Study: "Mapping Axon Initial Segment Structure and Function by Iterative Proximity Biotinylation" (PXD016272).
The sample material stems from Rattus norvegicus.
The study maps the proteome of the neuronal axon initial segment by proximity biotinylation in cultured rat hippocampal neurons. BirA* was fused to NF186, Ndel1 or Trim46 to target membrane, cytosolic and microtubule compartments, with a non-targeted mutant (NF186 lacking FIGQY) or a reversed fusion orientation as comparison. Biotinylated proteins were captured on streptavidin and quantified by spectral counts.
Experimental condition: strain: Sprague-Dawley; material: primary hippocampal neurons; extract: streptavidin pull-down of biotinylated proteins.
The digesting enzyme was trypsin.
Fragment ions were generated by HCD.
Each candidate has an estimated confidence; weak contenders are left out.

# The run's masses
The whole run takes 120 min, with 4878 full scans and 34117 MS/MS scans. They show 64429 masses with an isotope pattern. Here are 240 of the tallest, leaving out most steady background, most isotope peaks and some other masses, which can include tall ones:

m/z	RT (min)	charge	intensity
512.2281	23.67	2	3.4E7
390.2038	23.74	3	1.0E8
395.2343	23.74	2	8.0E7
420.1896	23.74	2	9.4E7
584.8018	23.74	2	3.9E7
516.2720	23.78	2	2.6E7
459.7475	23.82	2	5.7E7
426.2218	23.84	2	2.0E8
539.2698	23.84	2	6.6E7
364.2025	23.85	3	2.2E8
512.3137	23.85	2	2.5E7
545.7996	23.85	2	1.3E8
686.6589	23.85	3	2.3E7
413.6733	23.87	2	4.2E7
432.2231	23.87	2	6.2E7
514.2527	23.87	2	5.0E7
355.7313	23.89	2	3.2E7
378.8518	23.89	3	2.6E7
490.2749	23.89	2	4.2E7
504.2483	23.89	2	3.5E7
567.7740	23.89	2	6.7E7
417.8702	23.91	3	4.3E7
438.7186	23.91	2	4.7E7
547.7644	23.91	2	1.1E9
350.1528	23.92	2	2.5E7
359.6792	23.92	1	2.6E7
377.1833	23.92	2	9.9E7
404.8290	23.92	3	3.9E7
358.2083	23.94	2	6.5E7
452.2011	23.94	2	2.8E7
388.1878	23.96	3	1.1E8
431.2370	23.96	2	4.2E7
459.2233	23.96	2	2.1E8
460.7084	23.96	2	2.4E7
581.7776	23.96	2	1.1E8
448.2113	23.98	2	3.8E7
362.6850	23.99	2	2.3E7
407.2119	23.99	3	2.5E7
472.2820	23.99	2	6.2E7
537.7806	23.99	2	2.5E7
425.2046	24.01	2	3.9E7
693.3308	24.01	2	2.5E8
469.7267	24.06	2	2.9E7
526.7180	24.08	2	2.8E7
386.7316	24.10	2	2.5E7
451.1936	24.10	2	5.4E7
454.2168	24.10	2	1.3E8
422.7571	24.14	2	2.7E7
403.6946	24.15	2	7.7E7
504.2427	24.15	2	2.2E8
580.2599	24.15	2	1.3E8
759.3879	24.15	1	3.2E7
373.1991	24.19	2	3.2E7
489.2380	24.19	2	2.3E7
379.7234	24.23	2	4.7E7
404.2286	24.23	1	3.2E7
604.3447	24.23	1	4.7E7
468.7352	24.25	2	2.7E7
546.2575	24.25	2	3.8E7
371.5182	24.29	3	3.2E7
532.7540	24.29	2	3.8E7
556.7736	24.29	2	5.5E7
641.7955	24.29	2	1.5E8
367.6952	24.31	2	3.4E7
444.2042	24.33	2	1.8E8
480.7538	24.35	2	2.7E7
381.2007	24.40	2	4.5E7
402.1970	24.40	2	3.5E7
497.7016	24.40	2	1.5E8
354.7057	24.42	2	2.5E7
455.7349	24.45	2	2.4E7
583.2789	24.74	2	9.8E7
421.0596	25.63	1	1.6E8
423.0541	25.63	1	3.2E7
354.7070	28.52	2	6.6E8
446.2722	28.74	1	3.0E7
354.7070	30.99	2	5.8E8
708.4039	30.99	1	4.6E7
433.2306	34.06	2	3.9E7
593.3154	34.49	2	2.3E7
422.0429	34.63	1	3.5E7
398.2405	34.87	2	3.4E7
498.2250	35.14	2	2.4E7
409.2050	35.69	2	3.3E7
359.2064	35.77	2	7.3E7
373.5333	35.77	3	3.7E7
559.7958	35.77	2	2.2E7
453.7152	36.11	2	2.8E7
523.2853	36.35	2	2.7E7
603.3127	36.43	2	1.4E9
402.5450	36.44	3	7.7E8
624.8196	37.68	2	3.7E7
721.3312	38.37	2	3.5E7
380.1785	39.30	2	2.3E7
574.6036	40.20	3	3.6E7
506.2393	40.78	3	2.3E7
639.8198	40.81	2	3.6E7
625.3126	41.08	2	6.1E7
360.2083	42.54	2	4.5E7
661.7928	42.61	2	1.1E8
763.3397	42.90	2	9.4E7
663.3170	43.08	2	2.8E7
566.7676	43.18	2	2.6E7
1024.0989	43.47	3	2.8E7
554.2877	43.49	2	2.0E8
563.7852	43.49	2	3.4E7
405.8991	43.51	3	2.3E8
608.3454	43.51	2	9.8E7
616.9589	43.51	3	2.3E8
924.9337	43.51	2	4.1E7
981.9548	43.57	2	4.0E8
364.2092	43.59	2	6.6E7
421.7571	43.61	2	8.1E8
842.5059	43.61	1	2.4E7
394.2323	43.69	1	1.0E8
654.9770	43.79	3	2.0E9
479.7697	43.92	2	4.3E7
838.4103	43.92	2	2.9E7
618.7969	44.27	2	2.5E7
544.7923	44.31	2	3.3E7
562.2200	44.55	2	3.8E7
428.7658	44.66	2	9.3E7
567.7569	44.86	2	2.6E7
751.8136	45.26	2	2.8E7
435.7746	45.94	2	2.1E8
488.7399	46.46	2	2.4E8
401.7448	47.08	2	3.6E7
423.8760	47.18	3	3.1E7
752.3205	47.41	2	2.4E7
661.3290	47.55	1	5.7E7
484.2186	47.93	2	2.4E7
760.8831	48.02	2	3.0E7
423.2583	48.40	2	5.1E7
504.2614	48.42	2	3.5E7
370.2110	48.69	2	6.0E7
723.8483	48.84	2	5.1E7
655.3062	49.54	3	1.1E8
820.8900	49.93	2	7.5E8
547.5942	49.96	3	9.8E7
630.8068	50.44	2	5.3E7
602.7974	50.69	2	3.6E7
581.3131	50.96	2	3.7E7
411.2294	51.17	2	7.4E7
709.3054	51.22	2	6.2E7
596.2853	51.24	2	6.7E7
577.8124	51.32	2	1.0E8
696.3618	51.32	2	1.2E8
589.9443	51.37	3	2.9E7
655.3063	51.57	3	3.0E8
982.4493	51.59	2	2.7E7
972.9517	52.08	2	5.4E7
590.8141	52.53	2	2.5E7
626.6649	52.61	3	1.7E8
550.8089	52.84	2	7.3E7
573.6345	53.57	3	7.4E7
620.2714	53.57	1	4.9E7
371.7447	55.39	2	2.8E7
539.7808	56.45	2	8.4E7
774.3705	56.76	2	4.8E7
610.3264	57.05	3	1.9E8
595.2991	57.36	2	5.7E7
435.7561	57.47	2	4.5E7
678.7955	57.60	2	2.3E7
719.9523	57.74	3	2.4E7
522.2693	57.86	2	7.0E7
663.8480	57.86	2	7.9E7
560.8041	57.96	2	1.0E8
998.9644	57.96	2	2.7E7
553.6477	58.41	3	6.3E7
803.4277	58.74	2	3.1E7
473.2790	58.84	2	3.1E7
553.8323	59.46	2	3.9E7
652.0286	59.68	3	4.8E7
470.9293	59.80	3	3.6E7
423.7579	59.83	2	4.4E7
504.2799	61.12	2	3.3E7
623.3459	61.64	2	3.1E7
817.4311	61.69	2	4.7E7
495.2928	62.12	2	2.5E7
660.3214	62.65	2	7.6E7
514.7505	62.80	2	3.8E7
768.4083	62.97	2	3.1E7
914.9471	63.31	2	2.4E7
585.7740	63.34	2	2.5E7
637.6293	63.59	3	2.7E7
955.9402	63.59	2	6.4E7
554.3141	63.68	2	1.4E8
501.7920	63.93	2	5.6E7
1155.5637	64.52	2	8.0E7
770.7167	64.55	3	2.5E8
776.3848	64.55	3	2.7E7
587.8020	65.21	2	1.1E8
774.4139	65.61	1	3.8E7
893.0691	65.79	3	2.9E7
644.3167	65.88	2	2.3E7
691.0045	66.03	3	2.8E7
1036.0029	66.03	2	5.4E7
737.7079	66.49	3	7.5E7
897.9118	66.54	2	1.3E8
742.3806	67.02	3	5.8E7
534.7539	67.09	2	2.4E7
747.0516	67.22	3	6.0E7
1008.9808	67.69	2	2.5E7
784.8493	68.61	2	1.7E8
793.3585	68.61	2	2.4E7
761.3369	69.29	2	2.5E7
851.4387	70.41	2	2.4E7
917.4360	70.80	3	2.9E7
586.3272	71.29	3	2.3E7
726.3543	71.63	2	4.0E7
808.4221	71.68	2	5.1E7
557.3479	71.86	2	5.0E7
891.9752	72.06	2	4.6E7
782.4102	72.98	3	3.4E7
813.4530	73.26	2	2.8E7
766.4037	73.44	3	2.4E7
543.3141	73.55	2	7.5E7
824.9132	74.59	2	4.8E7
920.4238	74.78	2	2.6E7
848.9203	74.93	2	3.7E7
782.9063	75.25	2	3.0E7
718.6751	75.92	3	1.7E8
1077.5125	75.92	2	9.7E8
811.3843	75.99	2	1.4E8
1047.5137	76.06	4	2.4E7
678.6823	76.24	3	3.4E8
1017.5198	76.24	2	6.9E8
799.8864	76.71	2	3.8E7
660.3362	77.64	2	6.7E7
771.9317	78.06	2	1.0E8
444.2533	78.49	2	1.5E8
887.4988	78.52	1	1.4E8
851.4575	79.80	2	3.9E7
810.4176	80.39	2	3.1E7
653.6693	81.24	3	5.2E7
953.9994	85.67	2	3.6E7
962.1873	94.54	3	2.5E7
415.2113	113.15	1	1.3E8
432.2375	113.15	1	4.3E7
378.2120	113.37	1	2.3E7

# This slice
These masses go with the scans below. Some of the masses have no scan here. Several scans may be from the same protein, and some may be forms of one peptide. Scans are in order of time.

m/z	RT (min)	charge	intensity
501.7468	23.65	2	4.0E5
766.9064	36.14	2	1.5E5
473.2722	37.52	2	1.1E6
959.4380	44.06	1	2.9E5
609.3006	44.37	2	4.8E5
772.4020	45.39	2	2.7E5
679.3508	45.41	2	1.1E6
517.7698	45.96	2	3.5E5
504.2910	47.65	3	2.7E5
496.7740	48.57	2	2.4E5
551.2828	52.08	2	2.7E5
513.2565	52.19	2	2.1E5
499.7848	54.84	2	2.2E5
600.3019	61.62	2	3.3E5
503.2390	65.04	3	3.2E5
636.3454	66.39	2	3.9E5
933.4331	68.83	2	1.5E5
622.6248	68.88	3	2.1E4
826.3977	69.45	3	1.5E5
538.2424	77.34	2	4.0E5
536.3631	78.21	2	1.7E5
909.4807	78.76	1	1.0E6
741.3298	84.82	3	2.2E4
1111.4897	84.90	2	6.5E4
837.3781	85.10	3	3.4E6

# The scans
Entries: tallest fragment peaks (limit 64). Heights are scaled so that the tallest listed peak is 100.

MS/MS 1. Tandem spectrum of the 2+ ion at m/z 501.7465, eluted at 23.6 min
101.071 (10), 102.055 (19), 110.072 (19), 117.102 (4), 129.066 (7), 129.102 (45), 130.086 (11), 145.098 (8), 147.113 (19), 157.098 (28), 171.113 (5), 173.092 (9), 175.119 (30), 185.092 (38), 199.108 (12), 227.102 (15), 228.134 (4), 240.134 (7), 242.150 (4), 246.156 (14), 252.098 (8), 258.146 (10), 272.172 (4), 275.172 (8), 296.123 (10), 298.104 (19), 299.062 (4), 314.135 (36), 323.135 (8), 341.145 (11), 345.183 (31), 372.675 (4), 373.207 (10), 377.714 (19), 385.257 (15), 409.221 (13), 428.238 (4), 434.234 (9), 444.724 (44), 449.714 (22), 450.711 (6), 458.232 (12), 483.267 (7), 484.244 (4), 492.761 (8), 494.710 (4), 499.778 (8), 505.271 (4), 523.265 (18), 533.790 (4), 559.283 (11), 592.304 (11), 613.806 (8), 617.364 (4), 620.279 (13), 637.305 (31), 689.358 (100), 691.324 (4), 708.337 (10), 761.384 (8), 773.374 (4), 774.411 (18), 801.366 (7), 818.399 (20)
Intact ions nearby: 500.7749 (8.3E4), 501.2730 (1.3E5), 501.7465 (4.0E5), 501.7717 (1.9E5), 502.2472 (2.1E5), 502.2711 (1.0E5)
Peak identities: y1 at 175.119, y4 at 434.234, y5 at 505.271, y6 at 592.304, y7 at 689.358, y7^2 at 345.183, y8 at 818.399, y9^2 at 458.232, b2 at 185.092, b3 at 314.135, y9-NH3^2 at 449.714, b3-H2O at 296.123, a2 at 157.098, imm E at 102.055
Sequence: SPEPSAATSR - confident, 99%
Protein: Striated muscle-specific serine/threonine-protein kinase (Speg, Q63638)

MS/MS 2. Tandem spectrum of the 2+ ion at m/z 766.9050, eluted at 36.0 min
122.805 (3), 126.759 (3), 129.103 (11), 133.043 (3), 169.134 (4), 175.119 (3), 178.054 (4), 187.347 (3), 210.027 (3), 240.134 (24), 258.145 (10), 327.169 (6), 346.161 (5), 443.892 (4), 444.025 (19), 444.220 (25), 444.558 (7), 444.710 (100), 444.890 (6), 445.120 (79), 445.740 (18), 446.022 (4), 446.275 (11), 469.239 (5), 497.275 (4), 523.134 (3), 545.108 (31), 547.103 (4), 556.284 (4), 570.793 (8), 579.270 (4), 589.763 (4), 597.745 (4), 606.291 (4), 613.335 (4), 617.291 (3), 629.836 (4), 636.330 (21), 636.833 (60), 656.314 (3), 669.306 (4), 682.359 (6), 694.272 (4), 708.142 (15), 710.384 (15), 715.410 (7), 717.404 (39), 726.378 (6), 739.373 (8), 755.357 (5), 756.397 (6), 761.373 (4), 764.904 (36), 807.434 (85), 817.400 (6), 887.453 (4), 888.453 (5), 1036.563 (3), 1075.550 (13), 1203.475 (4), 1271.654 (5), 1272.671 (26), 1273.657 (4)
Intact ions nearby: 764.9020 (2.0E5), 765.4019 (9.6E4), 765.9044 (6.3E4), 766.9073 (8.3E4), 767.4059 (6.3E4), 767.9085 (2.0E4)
Peak identities: y7 at 613.335, y8 at 710.384, y9 at 807.434, y11 at 1036.563, b3 at 258.145, b6 at 497.275, b8 at 726.378, y1-H2O at 129.103, y14-NH3^2 at 629.836, b3-H2O at 240.134
Sequence: AVSPAATQPPPPSGAGK - doubtful, 35%
Protein: Striated muscle-specific serine/threonine-protein kinase (Speg, Q63638), if the peptide is right

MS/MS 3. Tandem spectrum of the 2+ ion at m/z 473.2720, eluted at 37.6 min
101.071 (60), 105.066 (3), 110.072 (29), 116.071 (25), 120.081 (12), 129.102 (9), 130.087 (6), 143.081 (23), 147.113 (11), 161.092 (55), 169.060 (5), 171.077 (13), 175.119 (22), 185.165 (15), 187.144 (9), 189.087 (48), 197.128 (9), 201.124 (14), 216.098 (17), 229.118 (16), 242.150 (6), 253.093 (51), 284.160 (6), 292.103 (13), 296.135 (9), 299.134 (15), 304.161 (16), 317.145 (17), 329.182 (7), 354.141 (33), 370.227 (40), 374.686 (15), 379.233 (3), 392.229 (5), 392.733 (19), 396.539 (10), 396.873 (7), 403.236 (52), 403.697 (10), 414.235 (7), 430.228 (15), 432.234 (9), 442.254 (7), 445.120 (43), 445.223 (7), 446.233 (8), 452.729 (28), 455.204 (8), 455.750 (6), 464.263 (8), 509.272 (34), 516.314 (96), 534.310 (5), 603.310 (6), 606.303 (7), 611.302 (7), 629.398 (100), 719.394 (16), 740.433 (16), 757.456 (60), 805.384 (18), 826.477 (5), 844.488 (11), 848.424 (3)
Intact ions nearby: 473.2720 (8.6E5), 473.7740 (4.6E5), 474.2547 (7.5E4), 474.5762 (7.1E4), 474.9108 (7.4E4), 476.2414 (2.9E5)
Peak identities: y1 at 175.119, y2 at 304.161, y4 at 516.314, y5 at 629.398, y6 at 757.456, y6^2 at 379.233, y7 at 844.488, b2 at 189.087, b3 at 317.145, b4 at 430.228, y6-NH3 at 740.433, y6-H2O^2 at 370.227, y7-H2O at 826.477, y7-NH3^2 at 414.235, b2-H2O at 171.077, b3-H2O at 299.134, a2 at 161.092, prec-H2O^2 at 464.263, VE-CO internal at 201.124, SQ internal at 216.098, VE internal at 229.118, QL internal at 242.150, SQL internal at 329.182, imm Q at 101.071
Sequence: TSQLIVER - confident, 99%
Protein: Synaptobrevin homolog YKT6 (Ykt6, Q5EGY4)

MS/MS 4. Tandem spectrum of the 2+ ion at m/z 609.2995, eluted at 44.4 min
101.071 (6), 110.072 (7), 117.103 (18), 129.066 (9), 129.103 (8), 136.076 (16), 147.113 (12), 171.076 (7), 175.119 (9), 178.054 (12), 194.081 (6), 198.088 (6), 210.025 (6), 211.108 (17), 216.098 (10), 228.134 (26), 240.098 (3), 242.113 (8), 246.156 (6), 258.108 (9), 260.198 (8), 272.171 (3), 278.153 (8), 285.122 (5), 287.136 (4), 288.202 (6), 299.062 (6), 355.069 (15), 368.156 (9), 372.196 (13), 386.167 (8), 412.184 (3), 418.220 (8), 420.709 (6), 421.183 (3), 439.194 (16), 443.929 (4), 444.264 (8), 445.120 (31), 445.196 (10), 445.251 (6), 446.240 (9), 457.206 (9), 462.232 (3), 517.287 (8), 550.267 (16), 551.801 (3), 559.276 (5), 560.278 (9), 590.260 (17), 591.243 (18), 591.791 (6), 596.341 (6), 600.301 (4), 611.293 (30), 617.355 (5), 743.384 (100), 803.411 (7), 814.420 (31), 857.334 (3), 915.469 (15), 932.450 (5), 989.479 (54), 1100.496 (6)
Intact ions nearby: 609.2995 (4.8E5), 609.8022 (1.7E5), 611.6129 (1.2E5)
Peak identities: y1 at 175.119, y3 at 418.220, y4 at 517.287, y6 at 743.384, y6^2 at 372.196, y7 at 814.420, y8 at 915.469, b2 at 129.066, b3 at 216.098, b3-H2O at 198.088, b4-H2O at 285.122, b5-H2O at 386.167, b6-H2O at 457.206, a2 at 101.071
Sequence: AGSSTAPEVGWR - confident, 99%
Protein: Potassium voltage-gated channel subfamily B member 1 (Kcnb1, P15387)

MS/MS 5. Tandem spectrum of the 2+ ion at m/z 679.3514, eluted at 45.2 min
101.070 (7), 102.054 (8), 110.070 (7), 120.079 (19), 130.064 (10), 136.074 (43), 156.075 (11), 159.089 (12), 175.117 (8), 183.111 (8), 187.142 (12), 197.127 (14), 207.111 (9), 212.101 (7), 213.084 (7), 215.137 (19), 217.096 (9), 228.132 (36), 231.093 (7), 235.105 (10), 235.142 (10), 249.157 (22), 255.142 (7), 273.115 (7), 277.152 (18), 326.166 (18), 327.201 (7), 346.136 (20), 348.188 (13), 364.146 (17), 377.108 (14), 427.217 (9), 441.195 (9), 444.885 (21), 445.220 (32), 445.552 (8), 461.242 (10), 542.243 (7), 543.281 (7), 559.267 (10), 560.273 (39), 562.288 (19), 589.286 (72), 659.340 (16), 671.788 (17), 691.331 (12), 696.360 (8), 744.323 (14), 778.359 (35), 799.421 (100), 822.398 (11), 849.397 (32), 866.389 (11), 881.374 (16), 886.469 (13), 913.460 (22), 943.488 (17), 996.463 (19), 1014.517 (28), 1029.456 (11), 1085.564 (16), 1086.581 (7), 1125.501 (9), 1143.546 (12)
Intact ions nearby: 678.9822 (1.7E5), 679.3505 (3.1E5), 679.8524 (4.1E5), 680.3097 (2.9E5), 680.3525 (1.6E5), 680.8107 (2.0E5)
Peak identities: y1 at 175.117, y5 at 589.286, y7 at 799.421, y8 at 913.460, y9 at 1014.517, y10 at 1143.546, b2 at 215.137, b4 at 445.220, b5 at 559.267, b2-H2O at 197.127, b3-H2O at 326.166, b4-H2O at 427.217, b5-NH3 at 542.243, a2 at 187.142, imm E at 102.054
Sequence: LTETNPIPETSR - confident, 99%
Protein: Potassium voltage-gated channel subfamily B member 1 (Kcnb1, P15387)

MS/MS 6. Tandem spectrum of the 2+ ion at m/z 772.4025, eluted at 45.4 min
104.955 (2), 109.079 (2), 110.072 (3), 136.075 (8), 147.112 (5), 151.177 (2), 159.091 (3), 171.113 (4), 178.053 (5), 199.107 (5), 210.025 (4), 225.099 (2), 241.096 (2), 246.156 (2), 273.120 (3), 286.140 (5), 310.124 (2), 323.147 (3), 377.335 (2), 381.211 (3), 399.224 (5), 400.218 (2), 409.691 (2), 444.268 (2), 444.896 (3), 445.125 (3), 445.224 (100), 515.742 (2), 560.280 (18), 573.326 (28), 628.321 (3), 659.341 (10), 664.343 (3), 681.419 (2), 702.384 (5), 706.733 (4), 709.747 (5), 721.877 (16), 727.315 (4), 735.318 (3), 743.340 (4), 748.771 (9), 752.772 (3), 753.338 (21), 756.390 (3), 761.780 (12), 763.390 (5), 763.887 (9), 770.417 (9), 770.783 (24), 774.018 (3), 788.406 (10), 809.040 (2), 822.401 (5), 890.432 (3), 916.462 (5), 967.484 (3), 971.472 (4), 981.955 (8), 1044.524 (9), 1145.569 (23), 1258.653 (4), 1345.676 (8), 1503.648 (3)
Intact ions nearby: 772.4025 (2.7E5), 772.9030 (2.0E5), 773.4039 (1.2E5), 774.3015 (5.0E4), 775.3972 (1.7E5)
Peak identities: y1 at 147.112, y5 at 573.326, y7 at 788.406, y8 at 916.462, y9 at 1044.524, y10 at 1145.569, y11 at 1258.653, y12 at 1345.676, y13^2 at 721.877, b2 at 199.107, b3 at 286.140, b4 at 399.224, b6 at 628.321, b7 at 756.390, b9 at 971.472, y7-H2O at 770.417, y12-H2O^2 at 664.343, b4-H2O at 381.211, a2 at 171.113, prec-H2O^2 at 763.390, prec-NH3^2 at 763.887
Sequence: TPSLTQQSQPSLEK - confident, 99%
Protein: non-specific serine/threonine protein kinase (Wnk2, A0A0G2KAS8)

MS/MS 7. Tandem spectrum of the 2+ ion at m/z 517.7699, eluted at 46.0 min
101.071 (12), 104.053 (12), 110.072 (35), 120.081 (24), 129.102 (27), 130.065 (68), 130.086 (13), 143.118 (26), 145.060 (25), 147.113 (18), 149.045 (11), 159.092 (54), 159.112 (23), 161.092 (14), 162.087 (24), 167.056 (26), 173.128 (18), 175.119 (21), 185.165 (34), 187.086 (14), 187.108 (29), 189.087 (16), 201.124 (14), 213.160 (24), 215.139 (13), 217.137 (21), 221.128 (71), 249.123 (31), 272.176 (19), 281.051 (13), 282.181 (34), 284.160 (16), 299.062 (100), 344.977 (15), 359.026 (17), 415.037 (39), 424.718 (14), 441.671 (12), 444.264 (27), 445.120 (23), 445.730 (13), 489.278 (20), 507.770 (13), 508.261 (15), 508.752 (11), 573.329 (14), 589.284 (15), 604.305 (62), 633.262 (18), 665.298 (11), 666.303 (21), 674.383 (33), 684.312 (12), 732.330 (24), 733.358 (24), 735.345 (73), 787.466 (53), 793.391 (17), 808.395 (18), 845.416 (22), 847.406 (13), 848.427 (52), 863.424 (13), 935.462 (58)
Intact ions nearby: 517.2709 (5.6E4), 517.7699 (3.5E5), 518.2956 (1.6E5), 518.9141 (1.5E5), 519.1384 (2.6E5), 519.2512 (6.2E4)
Peak identities: y1 at 175.119, y4 at 489.278, y5 at 604.305, y6 at 735.345, y7 at 848.427, y7^2 at 424.718, y8 at 935.462, b2 at 187.108, b3-H2O at 282.181, a2 at 159.112, imm Q at 101.071, imm M at 104.053
Sequence: VSLMDQSVR - confident, 99%
Protein: Striated muscle-specific serine/threonine-protein kinase (Speg, Q63638)

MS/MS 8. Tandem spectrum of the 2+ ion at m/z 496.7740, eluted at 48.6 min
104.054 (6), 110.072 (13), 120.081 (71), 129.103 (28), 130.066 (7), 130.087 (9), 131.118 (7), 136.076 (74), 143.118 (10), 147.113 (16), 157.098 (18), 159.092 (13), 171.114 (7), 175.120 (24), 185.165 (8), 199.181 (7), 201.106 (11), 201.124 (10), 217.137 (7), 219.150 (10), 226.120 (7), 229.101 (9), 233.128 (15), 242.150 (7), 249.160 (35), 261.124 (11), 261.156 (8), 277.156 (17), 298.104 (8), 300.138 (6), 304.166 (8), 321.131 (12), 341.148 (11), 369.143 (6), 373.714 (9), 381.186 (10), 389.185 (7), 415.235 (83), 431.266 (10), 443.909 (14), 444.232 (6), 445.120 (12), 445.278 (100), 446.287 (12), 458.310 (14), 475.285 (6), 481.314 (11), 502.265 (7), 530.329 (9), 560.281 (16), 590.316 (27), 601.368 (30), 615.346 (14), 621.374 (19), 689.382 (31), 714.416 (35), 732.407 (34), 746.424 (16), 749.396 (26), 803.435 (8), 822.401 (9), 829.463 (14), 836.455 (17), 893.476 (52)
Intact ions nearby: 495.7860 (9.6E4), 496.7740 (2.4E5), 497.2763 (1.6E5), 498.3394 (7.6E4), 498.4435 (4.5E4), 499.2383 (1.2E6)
Peak identities: y1 at 147.113, y4 at 475.285, y5 at 590.316, y6 at 689.382, y7 at 836.455, y8 at 893.476, b2 at 157.098, b3 at 304.166, y1-NH3 at 130.087, a2 at 129.103, imm F at 120.081
Sequence: VGFVDNTIK - confident, 99%
Protein: non-specific serine/threonine protein kinase (Wnk2, A0A0G2KAS8)
Probable second peptide in the scan: YPMAVGLNK, charge 2, m/z 496.77; its peaks: b2 at 261.124, y2 at 261.156, y5 at 530.329, y6 at 601.368, y7 at 732.407, y8 at 829.463

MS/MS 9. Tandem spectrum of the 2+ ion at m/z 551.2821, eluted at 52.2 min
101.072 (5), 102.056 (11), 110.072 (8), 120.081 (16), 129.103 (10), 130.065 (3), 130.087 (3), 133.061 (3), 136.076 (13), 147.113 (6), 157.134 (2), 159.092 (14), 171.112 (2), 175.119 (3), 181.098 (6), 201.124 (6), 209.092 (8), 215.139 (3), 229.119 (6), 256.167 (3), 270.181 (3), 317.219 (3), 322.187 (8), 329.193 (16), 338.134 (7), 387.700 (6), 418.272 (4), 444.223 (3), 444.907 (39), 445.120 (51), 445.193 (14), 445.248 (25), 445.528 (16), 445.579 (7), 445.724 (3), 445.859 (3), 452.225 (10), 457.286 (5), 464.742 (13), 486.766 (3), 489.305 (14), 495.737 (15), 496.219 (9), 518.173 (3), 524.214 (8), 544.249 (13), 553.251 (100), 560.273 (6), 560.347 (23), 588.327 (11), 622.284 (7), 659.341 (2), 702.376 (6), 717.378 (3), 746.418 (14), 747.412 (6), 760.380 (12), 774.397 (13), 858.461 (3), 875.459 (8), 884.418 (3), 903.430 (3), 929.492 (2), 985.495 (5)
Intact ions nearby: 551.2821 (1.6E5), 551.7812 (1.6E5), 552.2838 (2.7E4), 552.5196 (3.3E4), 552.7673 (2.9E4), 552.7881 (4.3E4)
Peak identities: y1 at 147.113, y3 at 317.219, y4 at 418.272, y5 at 489.305, y6 at 560.347, y7 at 746.418, y8 at 875.459, y9^2 at 486.766, y1-H2O at 129.103, y1-NH3 at 130.087, b2-H2O at 209.092, b3-H2O at 338.134, b4-H2O at 524.214, a1 at 102.056, imm W at 159.092
Sequence: EPEWAATGLK - confident, 99%
Protein: Striated muscle-specific serine/threonine-protein kinase (Speg, Q63638)

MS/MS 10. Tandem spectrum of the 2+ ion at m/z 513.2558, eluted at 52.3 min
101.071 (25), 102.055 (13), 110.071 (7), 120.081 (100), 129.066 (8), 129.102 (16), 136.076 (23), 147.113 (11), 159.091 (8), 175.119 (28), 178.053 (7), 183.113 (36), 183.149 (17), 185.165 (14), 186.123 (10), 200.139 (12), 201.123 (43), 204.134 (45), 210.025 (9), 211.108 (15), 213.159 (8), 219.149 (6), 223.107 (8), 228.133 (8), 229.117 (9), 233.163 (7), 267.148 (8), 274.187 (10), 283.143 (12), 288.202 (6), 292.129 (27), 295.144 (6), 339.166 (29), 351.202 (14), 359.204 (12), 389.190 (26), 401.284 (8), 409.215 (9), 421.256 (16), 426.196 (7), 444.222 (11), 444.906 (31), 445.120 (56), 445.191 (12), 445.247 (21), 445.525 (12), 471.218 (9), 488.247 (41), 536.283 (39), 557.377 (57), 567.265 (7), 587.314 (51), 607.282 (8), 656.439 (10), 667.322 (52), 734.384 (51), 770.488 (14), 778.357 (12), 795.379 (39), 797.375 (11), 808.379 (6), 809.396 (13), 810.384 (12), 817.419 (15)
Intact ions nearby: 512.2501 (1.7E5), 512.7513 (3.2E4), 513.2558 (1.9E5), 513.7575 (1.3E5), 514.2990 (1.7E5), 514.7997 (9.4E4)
Peak identities: y1 at 175.119, y3 at 359.204, y4 at 488.247, y5 at 587.314, y6 at 734.384, b3 at 292.129, y4-NH3 at 471.218, imm E at 102.055, imm F at 120.081
Sequence: SGFFVESPR - confident, 99%
Protein: Potassium voltage-gated channel subfamily B member 1 (Kcnb1, P15387)

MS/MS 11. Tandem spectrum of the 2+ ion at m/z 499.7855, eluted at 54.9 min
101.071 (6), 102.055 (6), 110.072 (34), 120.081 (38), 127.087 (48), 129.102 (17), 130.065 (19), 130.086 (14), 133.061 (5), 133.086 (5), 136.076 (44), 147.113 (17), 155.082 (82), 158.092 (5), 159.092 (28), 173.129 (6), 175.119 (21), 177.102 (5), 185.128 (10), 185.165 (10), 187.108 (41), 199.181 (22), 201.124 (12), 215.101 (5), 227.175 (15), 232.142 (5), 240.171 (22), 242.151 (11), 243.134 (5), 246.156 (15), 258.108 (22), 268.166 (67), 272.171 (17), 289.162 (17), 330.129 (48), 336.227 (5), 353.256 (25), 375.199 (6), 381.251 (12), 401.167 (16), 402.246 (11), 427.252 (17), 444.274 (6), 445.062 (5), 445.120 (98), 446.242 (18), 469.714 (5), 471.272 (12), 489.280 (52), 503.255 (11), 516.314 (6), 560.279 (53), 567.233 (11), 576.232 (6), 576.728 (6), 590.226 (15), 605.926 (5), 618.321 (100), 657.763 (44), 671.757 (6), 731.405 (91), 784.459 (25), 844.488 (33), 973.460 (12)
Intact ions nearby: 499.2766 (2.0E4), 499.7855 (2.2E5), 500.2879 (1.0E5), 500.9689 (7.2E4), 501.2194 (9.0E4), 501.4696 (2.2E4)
Peak identities: y1 at 175.119, y2 at 232.142, y3 at 289.162, y4 at 402.246, y5 at 489.280, y6 at 618.321, y7 at 731.405, y8 at 844.488, y9^2 at 471.272, b2 at 155.082, b3 at 268.166, b4 at 381.251, y1-NH3 at 158.092, a2 at 127.087, a3 at 240.171, a4 at 353.256, imm E at 102.055
Sequence: GPLLESLGGR - confident, 99%
Protein: Striated muscle-specific serine/threonine-protein kinase (Speg, Q63638)

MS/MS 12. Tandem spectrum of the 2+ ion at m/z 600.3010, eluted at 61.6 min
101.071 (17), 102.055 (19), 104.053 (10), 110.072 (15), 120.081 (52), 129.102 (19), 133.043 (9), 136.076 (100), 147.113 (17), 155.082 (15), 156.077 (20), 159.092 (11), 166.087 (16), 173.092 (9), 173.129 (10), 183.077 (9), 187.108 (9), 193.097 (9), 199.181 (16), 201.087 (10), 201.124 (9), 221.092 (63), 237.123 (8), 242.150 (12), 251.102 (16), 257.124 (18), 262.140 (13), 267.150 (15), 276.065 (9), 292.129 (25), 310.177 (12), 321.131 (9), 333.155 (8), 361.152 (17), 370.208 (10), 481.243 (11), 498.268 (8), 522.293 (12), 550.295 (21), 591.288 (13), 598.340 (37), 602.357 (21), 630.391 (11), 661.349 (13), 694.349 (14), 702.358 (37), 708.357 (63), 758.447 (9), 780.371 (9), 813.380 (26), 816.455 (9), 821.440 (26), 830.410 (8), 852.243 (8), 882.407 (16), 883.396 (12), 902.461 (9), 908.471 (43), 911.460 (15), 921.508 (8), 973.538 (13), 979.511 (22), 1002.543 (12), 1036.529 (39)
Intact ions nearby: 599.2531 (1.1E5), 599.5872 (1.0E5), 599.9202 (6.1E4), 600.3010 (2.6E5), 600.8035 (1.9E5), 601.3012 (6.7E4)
Peak identities: y1 at 147.113, y2 at 262.140, y4 at 522.293, y6 at 708.357, y7 at 821.440, y8 at 908.471, y9 at 979.511, y10 at 1036.529, b2 at 221.092, b3 at 292.129, y1-H2O at 129.102, b4-H2O at 361.152, a2 at 193.097, SI-CO internal at 173.129, SI internal at 201.124, imm E at 102.055, imm F at 120.081, imm Y at 136.076
Sequence: YGASIGEFIDK - confident, 99%
Protein: ATP synthase peripheral stalk subunit b, mitochondrial (Atp5pb, P19511)

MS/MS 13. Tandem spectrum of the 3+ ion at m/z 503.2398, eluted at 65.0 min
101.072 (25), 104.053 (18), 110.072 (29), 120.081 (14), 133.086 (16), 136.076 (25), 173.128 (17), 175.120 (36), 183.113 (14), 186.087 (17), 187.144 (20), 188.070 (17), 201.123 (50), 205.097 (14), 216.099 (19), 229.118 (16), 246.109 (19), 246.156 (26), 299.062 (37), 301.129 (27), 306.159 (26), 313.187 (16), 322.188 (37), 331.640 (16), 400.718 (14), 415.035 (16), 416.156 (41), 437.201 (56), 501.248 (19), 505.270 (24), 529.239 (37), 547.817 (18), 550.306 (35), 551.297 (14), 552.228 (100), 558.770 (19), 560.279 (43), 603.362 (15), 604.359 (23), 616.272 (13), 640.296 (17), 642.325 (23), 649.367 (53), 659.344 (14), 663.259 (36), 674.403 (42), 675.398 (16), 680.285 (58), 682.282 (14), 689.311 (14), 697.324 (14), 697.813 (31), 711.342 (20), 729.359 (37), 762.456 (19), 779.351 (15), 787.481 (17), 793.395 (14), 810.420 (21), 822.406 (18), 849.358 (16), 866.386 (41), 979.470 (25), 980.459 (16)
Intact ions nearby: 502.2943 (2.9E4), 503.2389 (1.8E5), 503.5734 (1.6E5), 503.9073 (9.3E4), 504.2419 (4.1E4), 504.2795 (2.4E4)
Peak identities: y1 at 175.120, y2 at 306.159, y3 at 437.201, y4 at 552.228, y5 at 680.285, y6 at 779.351, y7 at 866.386, y8 at 979.470, y9^2 at 558.770, y10^2 at 640.296, y11^2 at 697.813, b2 at 229.118, b4 at 529.239, b5 at 642.325, b6 at 729.359, y5-NH3 at 663.259, y5-H2O^2 at 331.640, y7-NH3 at 849.358, b6-H2O at 711.342, b7-H2O at 810.420, a2 at 201.123, a4 at 501.248, YH internal at 301.129, DYH internal at 416.156, imm Q at 101.072, imm M at 104.053, imm H at 110.072, imm Y at 136.076
Sequence: LDYHISVQDMMR - confident, 99%
Protein: ATP synthase peripheral stalk subunit b, mitochondrial (Atp5pb, P19511)

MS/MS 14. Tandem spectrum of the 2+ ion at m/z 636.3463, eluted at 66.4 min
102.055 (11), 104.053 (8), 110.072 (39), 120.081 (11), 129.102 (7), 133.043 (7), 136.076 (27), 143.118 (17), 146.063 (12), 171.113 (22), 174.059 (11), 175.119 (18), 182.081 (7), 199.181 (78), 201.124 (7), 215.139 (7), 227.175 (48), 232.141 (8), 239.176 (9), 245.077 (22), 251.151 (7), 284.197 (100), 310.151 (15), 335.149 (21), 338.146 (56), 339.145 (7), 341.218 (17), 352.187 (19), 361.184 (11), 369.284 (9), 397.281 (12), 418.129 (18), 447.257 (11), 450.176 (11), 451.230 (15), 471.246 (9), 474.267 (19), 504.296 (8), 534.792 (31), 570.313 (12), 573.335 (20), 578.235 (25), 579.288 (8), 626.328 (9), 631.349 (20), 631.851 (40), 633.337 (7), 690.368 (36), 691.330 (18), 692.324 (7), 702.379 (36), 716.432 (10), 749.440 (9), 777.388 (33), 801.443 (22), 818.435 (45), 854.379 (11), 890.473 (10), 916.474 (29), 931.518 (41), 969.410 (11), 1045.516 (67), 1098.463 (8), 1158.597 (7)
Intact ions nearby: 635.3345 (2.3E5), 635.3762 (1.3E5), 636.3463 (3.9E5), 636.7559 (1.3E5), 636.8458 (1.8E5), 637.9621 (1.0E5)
Peak identities: y1 at 175.119, y2 at 232.141, y3 at 361.184, y4 at 474.267, y5 at 573.335, y6 at 702.379, y7 at 801.443, y8 at 916.474, y9 at 1045.516, y10 at 1158.597, b2 at 227.175, b4 at 471.246, b5 at 570.313, a2 at 199.181, imm E at 102.055
Sequence: LLEDVEVLEGR - confident, 99%
Protein: Striated muscle-specific serine/threonine-protein kinase (Speg, Q63638)

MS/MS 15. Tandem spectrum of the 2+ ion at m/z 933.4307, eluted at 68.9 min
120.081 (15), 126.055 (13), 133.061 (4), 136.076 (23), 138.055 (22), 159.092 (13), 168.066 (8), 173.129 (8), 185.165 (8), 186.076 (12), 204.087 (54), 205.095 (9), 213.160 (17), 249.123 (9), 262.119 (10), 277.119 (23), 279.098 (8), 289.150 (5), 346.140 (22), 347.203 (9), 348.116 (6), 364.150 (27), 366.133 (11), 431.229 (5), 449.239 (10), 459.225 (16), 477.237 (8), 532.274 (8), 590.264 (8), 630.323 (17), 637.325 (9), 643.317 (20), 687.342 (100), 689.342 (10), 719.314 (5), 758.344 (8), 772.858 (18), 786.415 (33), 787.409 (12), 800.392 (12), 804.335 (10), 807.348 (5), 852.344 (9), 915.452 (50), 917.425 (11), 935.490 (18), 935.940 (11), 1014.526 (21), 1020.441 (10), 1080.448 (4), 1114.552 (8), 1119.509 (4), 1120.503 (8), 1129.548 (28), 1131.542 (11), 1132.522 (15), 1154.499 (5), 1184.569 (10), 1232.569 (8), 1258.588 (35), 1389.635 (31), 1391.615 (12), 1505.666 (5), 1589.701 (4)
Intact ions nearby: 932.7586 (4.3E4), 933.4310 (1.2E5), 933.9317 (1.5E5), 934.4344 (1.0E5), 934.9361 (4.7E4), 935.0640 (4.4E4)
Peak identities: y3 at 347.203, y6 at 630.323, y7 at 687.342, y8 at 786.415, y9 at 915.452, y10 at 1014.526, y11 at 1129.548, y12 at 1258.588, y13 at 1389.635, b2 at 277.119, b3 at 364.150, b4 at 477.237, b7 at 852.344, b9 at 1080.448, b3-H2O at 346.140, b4-H2O at 459.225, b5-H2O at 590.264, b6-H2O at 719.314, a2 at 249.123, a4 at 449.239, imm F at 120.081
Sequence: FESIMEDVEVGPGETAR - confident, 99%
Protein: Striated muscle-specific serine/threonine-protein kinase (Speg, Q63638)

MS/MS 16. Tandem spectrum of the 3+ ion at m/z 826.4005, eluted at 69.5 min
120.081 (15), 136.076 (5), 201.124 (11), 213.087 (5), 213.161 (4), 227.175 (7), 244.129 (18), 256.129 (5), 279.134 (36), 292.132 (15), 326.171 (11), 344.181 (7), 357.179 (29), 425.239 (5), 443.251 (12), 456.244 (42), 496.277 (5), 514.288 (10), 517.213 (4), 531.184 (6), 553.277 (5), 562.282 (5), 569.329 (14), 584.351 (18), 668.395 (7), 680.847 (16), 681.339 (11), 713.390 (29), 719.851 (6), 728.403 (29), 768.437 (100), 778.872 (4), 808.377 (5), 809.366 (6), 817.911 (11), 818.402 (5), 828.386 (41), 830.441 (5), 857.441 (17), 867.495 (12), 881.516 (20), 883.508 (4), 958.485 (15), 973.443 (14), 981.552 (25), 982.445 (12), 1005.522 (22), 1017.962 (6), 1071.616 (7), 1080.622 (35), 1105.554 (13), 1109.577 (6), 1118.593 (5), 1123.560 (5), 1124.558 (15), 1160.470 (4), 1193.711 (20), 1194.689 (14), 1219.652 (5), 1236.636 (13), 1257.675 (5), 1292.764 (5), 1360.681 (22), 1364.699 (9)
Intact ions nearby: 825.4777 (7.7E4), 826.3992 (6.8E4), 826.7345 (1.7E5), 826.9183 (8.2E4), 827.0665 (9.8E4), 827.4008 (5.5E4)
Peak identities: y5 at 584.351, y7 at 728.403, y8 at 857.441, y9 at 958.485, y10 at 1105.554, y10^2 at 553.277, y13 at 1360.681, y13^2 at 680.847, y18^2 at 982.445, y19^2 at 1017.962, b3 at 344.181, b4 at 443.251, b5 at 514.288, y18-H2O^2 at 973.443, b2-H2O at 213.087, b3-H2O at 326.171, b4-H2O at 425.239, b5-H2O at 496.277, PGT internal at 256.129, imm F at 120.081
Sequence: ETLVAPMQSC[Carbamidomethyl]PGTFTEGSPAQLR - fairly confident, 90%
Protein: non-specific serine/threonine protein kinase (Wnk2, A0A0G2KAS8)
Probable second peptide in the scan: DIQVIVNVPPTVQAR, charge 2, m/z 824.98; its peaks: b4 at 456.244, b5 at 569.329, b6 at 668.395, y7 at 768.437, y12 at 1292.764

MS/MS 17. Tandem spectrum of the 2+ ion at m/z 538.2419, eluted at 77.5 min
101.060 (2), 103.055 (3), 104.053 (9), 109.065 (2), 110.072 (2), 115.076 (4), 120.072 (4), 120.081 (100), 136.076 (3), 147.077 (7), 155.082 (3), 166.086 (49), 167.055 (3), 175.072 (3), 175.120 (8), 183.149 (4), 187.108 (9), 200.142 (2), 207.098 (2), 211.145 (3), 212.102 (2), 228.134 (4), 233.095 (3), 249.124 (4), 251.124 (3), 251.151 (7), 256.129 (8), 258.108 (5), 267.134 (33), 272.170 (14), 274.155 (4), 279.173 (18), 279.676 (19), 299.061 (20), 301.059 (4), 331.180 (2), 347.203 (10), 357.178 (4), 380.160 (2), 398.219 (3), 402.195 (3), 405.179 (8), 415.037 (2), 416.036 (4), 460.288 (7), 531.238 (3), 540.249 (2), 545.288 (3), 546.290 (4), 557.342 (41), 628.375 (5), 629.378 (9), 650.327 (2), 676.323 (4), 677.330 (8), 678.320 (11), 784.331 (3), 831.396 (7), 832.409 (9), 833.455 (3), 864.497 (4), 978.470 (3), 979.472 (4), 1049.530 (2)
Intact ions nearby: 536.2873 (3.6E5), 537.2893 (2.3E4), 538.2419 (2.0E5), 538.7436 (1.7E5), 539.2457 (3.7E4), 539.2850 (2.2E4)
Peak identities: y1 at 166.086, y2 at 267.134, b2 at 175.072, b4 at 402.195, b5 at 531.238, b6 at 678.320, y2-H2O at 249.124, y3-H2O at 380.160, y6-H2O at 784.331, b3-H2O at 256.129, a2 at 147.077, SV internal at 187.108, VQ internal at 228.134, MT internal at 233.095, QE internal at 258.108, VQE internal at 357.178, QEF internal at 405.179, imm M at 104.053, imm F at 120.081
Sequence: SSVQEFMTF - confident, 99%
Protein: Synaptobrevin homolog YKT6 (Ykt6, Q5EGY4)

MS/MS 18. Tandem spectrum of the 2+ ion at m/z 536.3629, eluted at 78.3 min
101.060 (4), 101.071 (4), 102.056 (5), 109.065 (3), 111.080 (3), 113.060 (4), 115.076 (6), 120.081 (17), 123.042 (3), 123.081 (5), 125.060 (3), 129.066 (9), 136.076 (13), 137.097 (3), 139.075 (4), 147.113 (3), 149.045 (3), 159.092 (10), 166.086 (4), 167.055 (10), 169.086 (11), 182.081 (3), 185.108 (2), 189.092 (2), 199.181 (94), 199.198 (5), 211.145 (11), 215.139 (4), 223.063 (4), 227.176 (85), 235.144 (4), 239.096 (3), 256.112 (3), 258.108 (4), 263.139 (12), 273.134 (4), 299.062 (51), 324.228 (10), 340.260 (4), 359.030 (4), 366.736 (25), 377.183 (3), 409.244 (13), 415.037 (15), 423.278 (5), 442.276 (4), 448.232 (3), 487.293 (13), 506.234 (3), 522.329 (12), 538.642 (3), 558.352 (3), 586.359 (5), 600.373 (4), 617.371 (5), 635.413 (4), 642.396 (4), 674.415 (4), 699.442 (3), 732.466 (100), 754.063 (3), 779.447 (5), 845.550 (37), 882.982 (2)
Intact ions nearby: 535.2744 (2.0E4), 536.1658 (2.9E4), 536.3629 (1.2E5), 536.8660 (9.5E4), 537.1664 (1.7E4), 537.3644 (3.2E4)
Peak identities: y1 at 147.113, y3 at 409.244, y4 at 522.329, y5 at 635.413, y6 at 732.466, y6^2 at 366.736, y7 at 845.550, y7^2 at 423.278, b2 at 227.176, b3 at 340.260, a2 at 199.181, IP internal at 211.145, YV-CO internal at 235.144, YV internal at 263.139, IIP internal at 324.228, PIIY internal at 487.293, PIIYV internal at 586.359, imm Y at 136.076
Sequence: LIIPIIYVK - confident, 99%
Protein: Glycogen synthase kinase-3 alpha (Gsk3a, P18265)

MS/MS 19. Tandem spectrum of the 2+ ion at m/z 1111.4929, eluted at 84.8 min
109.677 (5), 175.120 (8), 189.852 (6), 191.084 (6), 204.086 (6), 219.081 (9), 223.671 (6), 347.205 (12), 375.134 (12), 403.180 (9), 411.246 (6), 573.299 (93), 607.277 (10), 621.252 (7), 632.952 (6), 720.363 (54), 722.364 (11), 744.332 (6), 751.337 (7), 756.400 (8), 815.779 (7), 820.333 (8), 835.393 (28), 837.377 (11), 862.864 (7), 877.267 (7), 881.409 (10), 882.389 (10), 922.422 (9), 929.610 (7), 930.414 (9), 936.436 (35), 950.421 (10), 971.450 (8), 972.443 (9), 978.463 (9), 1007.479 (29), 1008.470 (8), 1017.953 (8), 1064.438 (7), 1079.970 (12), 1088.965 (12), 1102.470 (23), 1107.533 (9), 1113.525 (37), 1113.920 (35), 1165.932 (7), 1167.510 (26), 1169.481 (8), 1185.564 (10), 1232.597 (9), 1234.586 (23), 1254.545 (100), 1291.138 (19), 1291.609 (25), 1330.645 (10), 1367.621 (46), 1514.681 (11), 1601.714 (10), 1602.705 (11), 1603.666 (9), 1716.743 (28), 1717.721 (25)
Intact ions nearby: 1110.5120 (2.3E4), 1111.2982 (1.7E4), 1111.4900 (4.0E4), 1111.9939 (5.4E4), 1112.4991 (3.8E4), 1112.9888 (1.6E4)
Peak identities: y1 at 175.120, y3 at 347.205, y5 at 573.299, y6 at 720.363, y7 at 835.393, y8 at 936.436, y9 at 1007.479, y10 at 1167.510, y11 at 1254.545, y12 at 1367.621, y13 at 1514.681, y14 at 1601.714, y15 at 1716.743, b2 at 219.081, b6 at 621.252, b4-H2O at 375.134, b9-H2O at 950.421, a2 at 191.084, prec-H2O^2 at 1102.470, SSID internal at 403.180, y14 isotope at 1602.705
Sequence: SMSSIDSFISC[Carbamidomethyl]ATDFPEATR - confident, 99%
Protein: Potassium voltage-gated channel subfamily B member 1 (Kcnb1, P15387)

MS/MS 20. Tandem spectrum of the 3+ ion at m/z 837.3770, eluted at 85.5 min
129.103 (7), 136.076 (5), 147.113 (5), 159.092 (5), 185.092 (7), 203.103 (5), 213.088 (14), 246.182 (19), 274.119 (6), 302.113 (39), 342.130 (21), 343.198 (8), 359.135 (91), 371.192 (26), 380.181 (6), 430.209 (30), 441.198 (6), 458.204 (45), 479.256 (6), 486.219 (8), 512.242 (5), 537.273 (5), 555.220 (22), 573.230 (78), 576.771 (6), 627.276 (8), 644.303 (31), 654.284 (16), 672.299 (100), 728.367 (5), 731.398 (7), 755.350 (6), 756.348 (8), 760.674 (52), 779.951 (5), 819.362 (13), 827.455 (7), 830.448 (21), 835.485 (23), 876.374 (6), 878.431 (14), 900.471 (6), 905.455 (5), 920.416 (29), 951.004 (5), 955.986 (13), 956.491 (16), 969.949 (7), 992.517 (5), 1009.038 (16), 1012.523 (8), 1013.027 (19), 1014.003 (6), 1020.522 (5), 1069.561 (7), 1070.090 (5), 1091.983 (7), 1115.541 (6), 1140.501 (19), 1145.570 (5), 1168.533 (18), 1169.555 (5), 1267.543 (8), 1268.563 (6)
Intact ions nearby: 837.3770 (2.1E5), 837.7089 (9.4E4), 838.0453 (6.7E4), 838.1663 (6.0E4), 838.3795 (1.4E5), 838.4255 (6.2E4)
Peak identities: y1 at 147.113, y2 at 246.182, y10^2 at 576.771, y13^2 at 756.348, y16^2 at 920.416, y17^2 at 969.949, y19^2 at 1091.983, y20^2 at 1140.501, y20^3 at 760.674, y1-H2O at 129.103, y3-H2O at 343.198, y15-NH3^2 at 876.374, b2-H2O at 213.088, a2 at 203.103
Sequence: ETPDEVAQEMIDSGFFHESDVK - fairly confident, 90%
Protein: non-specific serine/threonine protein kinase (Wnk2, A0A0G2KAS8)

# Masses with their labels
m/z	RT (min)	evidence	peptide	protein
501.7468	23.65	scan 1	SPEPSAATSR	Speg
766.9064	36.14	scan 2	AVSPAATQPPPPSGAGK (only a guess)	Speg, if the peptide is right
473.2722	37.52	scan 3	TSQLIVER	Ykt6
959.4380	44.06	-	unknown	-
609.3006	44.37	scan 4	AGSSTAPEVGWR	Kcnb1
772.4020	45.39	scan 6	TPSLTQQSQPSLEK	Wnk2
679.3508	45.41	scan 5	LTETNPIPETSR	Kcnb1
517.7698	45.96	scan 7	VSLMDQSVR	Speg
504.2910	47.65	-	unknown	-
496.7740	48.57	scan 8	VGFVDNTIK	Wnk2
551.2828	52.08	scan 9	EPEWAATGLK	Speg
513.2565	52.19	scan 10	SGFFVESPR	Kcnb1
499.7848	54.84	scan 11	GPLLESLGGR	Speg
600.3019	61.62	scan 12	YGASIGEFIDK	Atp5pb
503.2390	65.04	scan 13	LDYHISVQDMMR	Atp5pb
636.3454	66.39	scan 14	LLEDVEVLEGR	Speg
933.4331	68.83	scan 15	FESIMEDVEVGPGETAR	Speg
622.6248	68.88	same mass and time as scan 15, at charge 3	FESIMEDVEVGPGETAR	Speg
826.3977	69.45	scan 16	ETLVAPMQSC[Carbamidomethyl]PGTFTEGSPAQLR	Wnk2
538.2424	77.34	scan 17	SSVQEFMTF	Ykt6
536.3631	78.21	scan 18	LIIPIIYVK	Gsk3a
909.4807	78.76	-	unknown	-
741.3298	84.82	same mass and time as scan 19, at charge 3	SMSSIDSFISC[Carbamidomethyl]ATDFPEATR	Kcnb1
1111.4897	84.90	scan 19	SMSSIDSFISC[Carbamidomethyl]ATDFPEATR	Kcnb1
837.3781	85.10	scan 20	ETPDEVAQEMIDSGFFHESDVK	Wnk2

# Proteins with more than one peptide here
- Scans 1, 7, 9, 11, 14 and 15: 6 peptides of Striated muscle-specific serine/threonine-protein kinase (Speg, Q63638). These scans cover residues 878-886, 1074-1084, 1346-1355, 1492-1508, 2094-2103 and 2196-2205 of its 3259 residues. Scan 2 may belong here too.
- Scans 3 and 17: 2 peptides of Synaptobrevin homolog YKT6 (Ykt6, Q5EGY4). These scans cover residues 34-50 of its 198 residues.
- Scans 4, 5, 10 and 19: 4 peptides of Potassium voltage-gated channel subfamily B member 1 (Kcnb1, P15387). These scans cover residues 584-603, 616-627 and 637-657 of its 857 residues.
- Scans 6, 8, 16 and 20: 4 peptides of non-specific serine/threonine protein kinase (Wnk2, A0A0G2KAS8). These scans cover residues 505-526, 1502-1510, 1560-1573 and 1648-1670 of its 2153 residues.
- Scans 12 and 13: 2 peptides of ATP synthase peripheral stalk subunit b, mitochondrial (Atp5pb, P19511). These scans cover residues 116-126 and 197-208 of its 256 residues.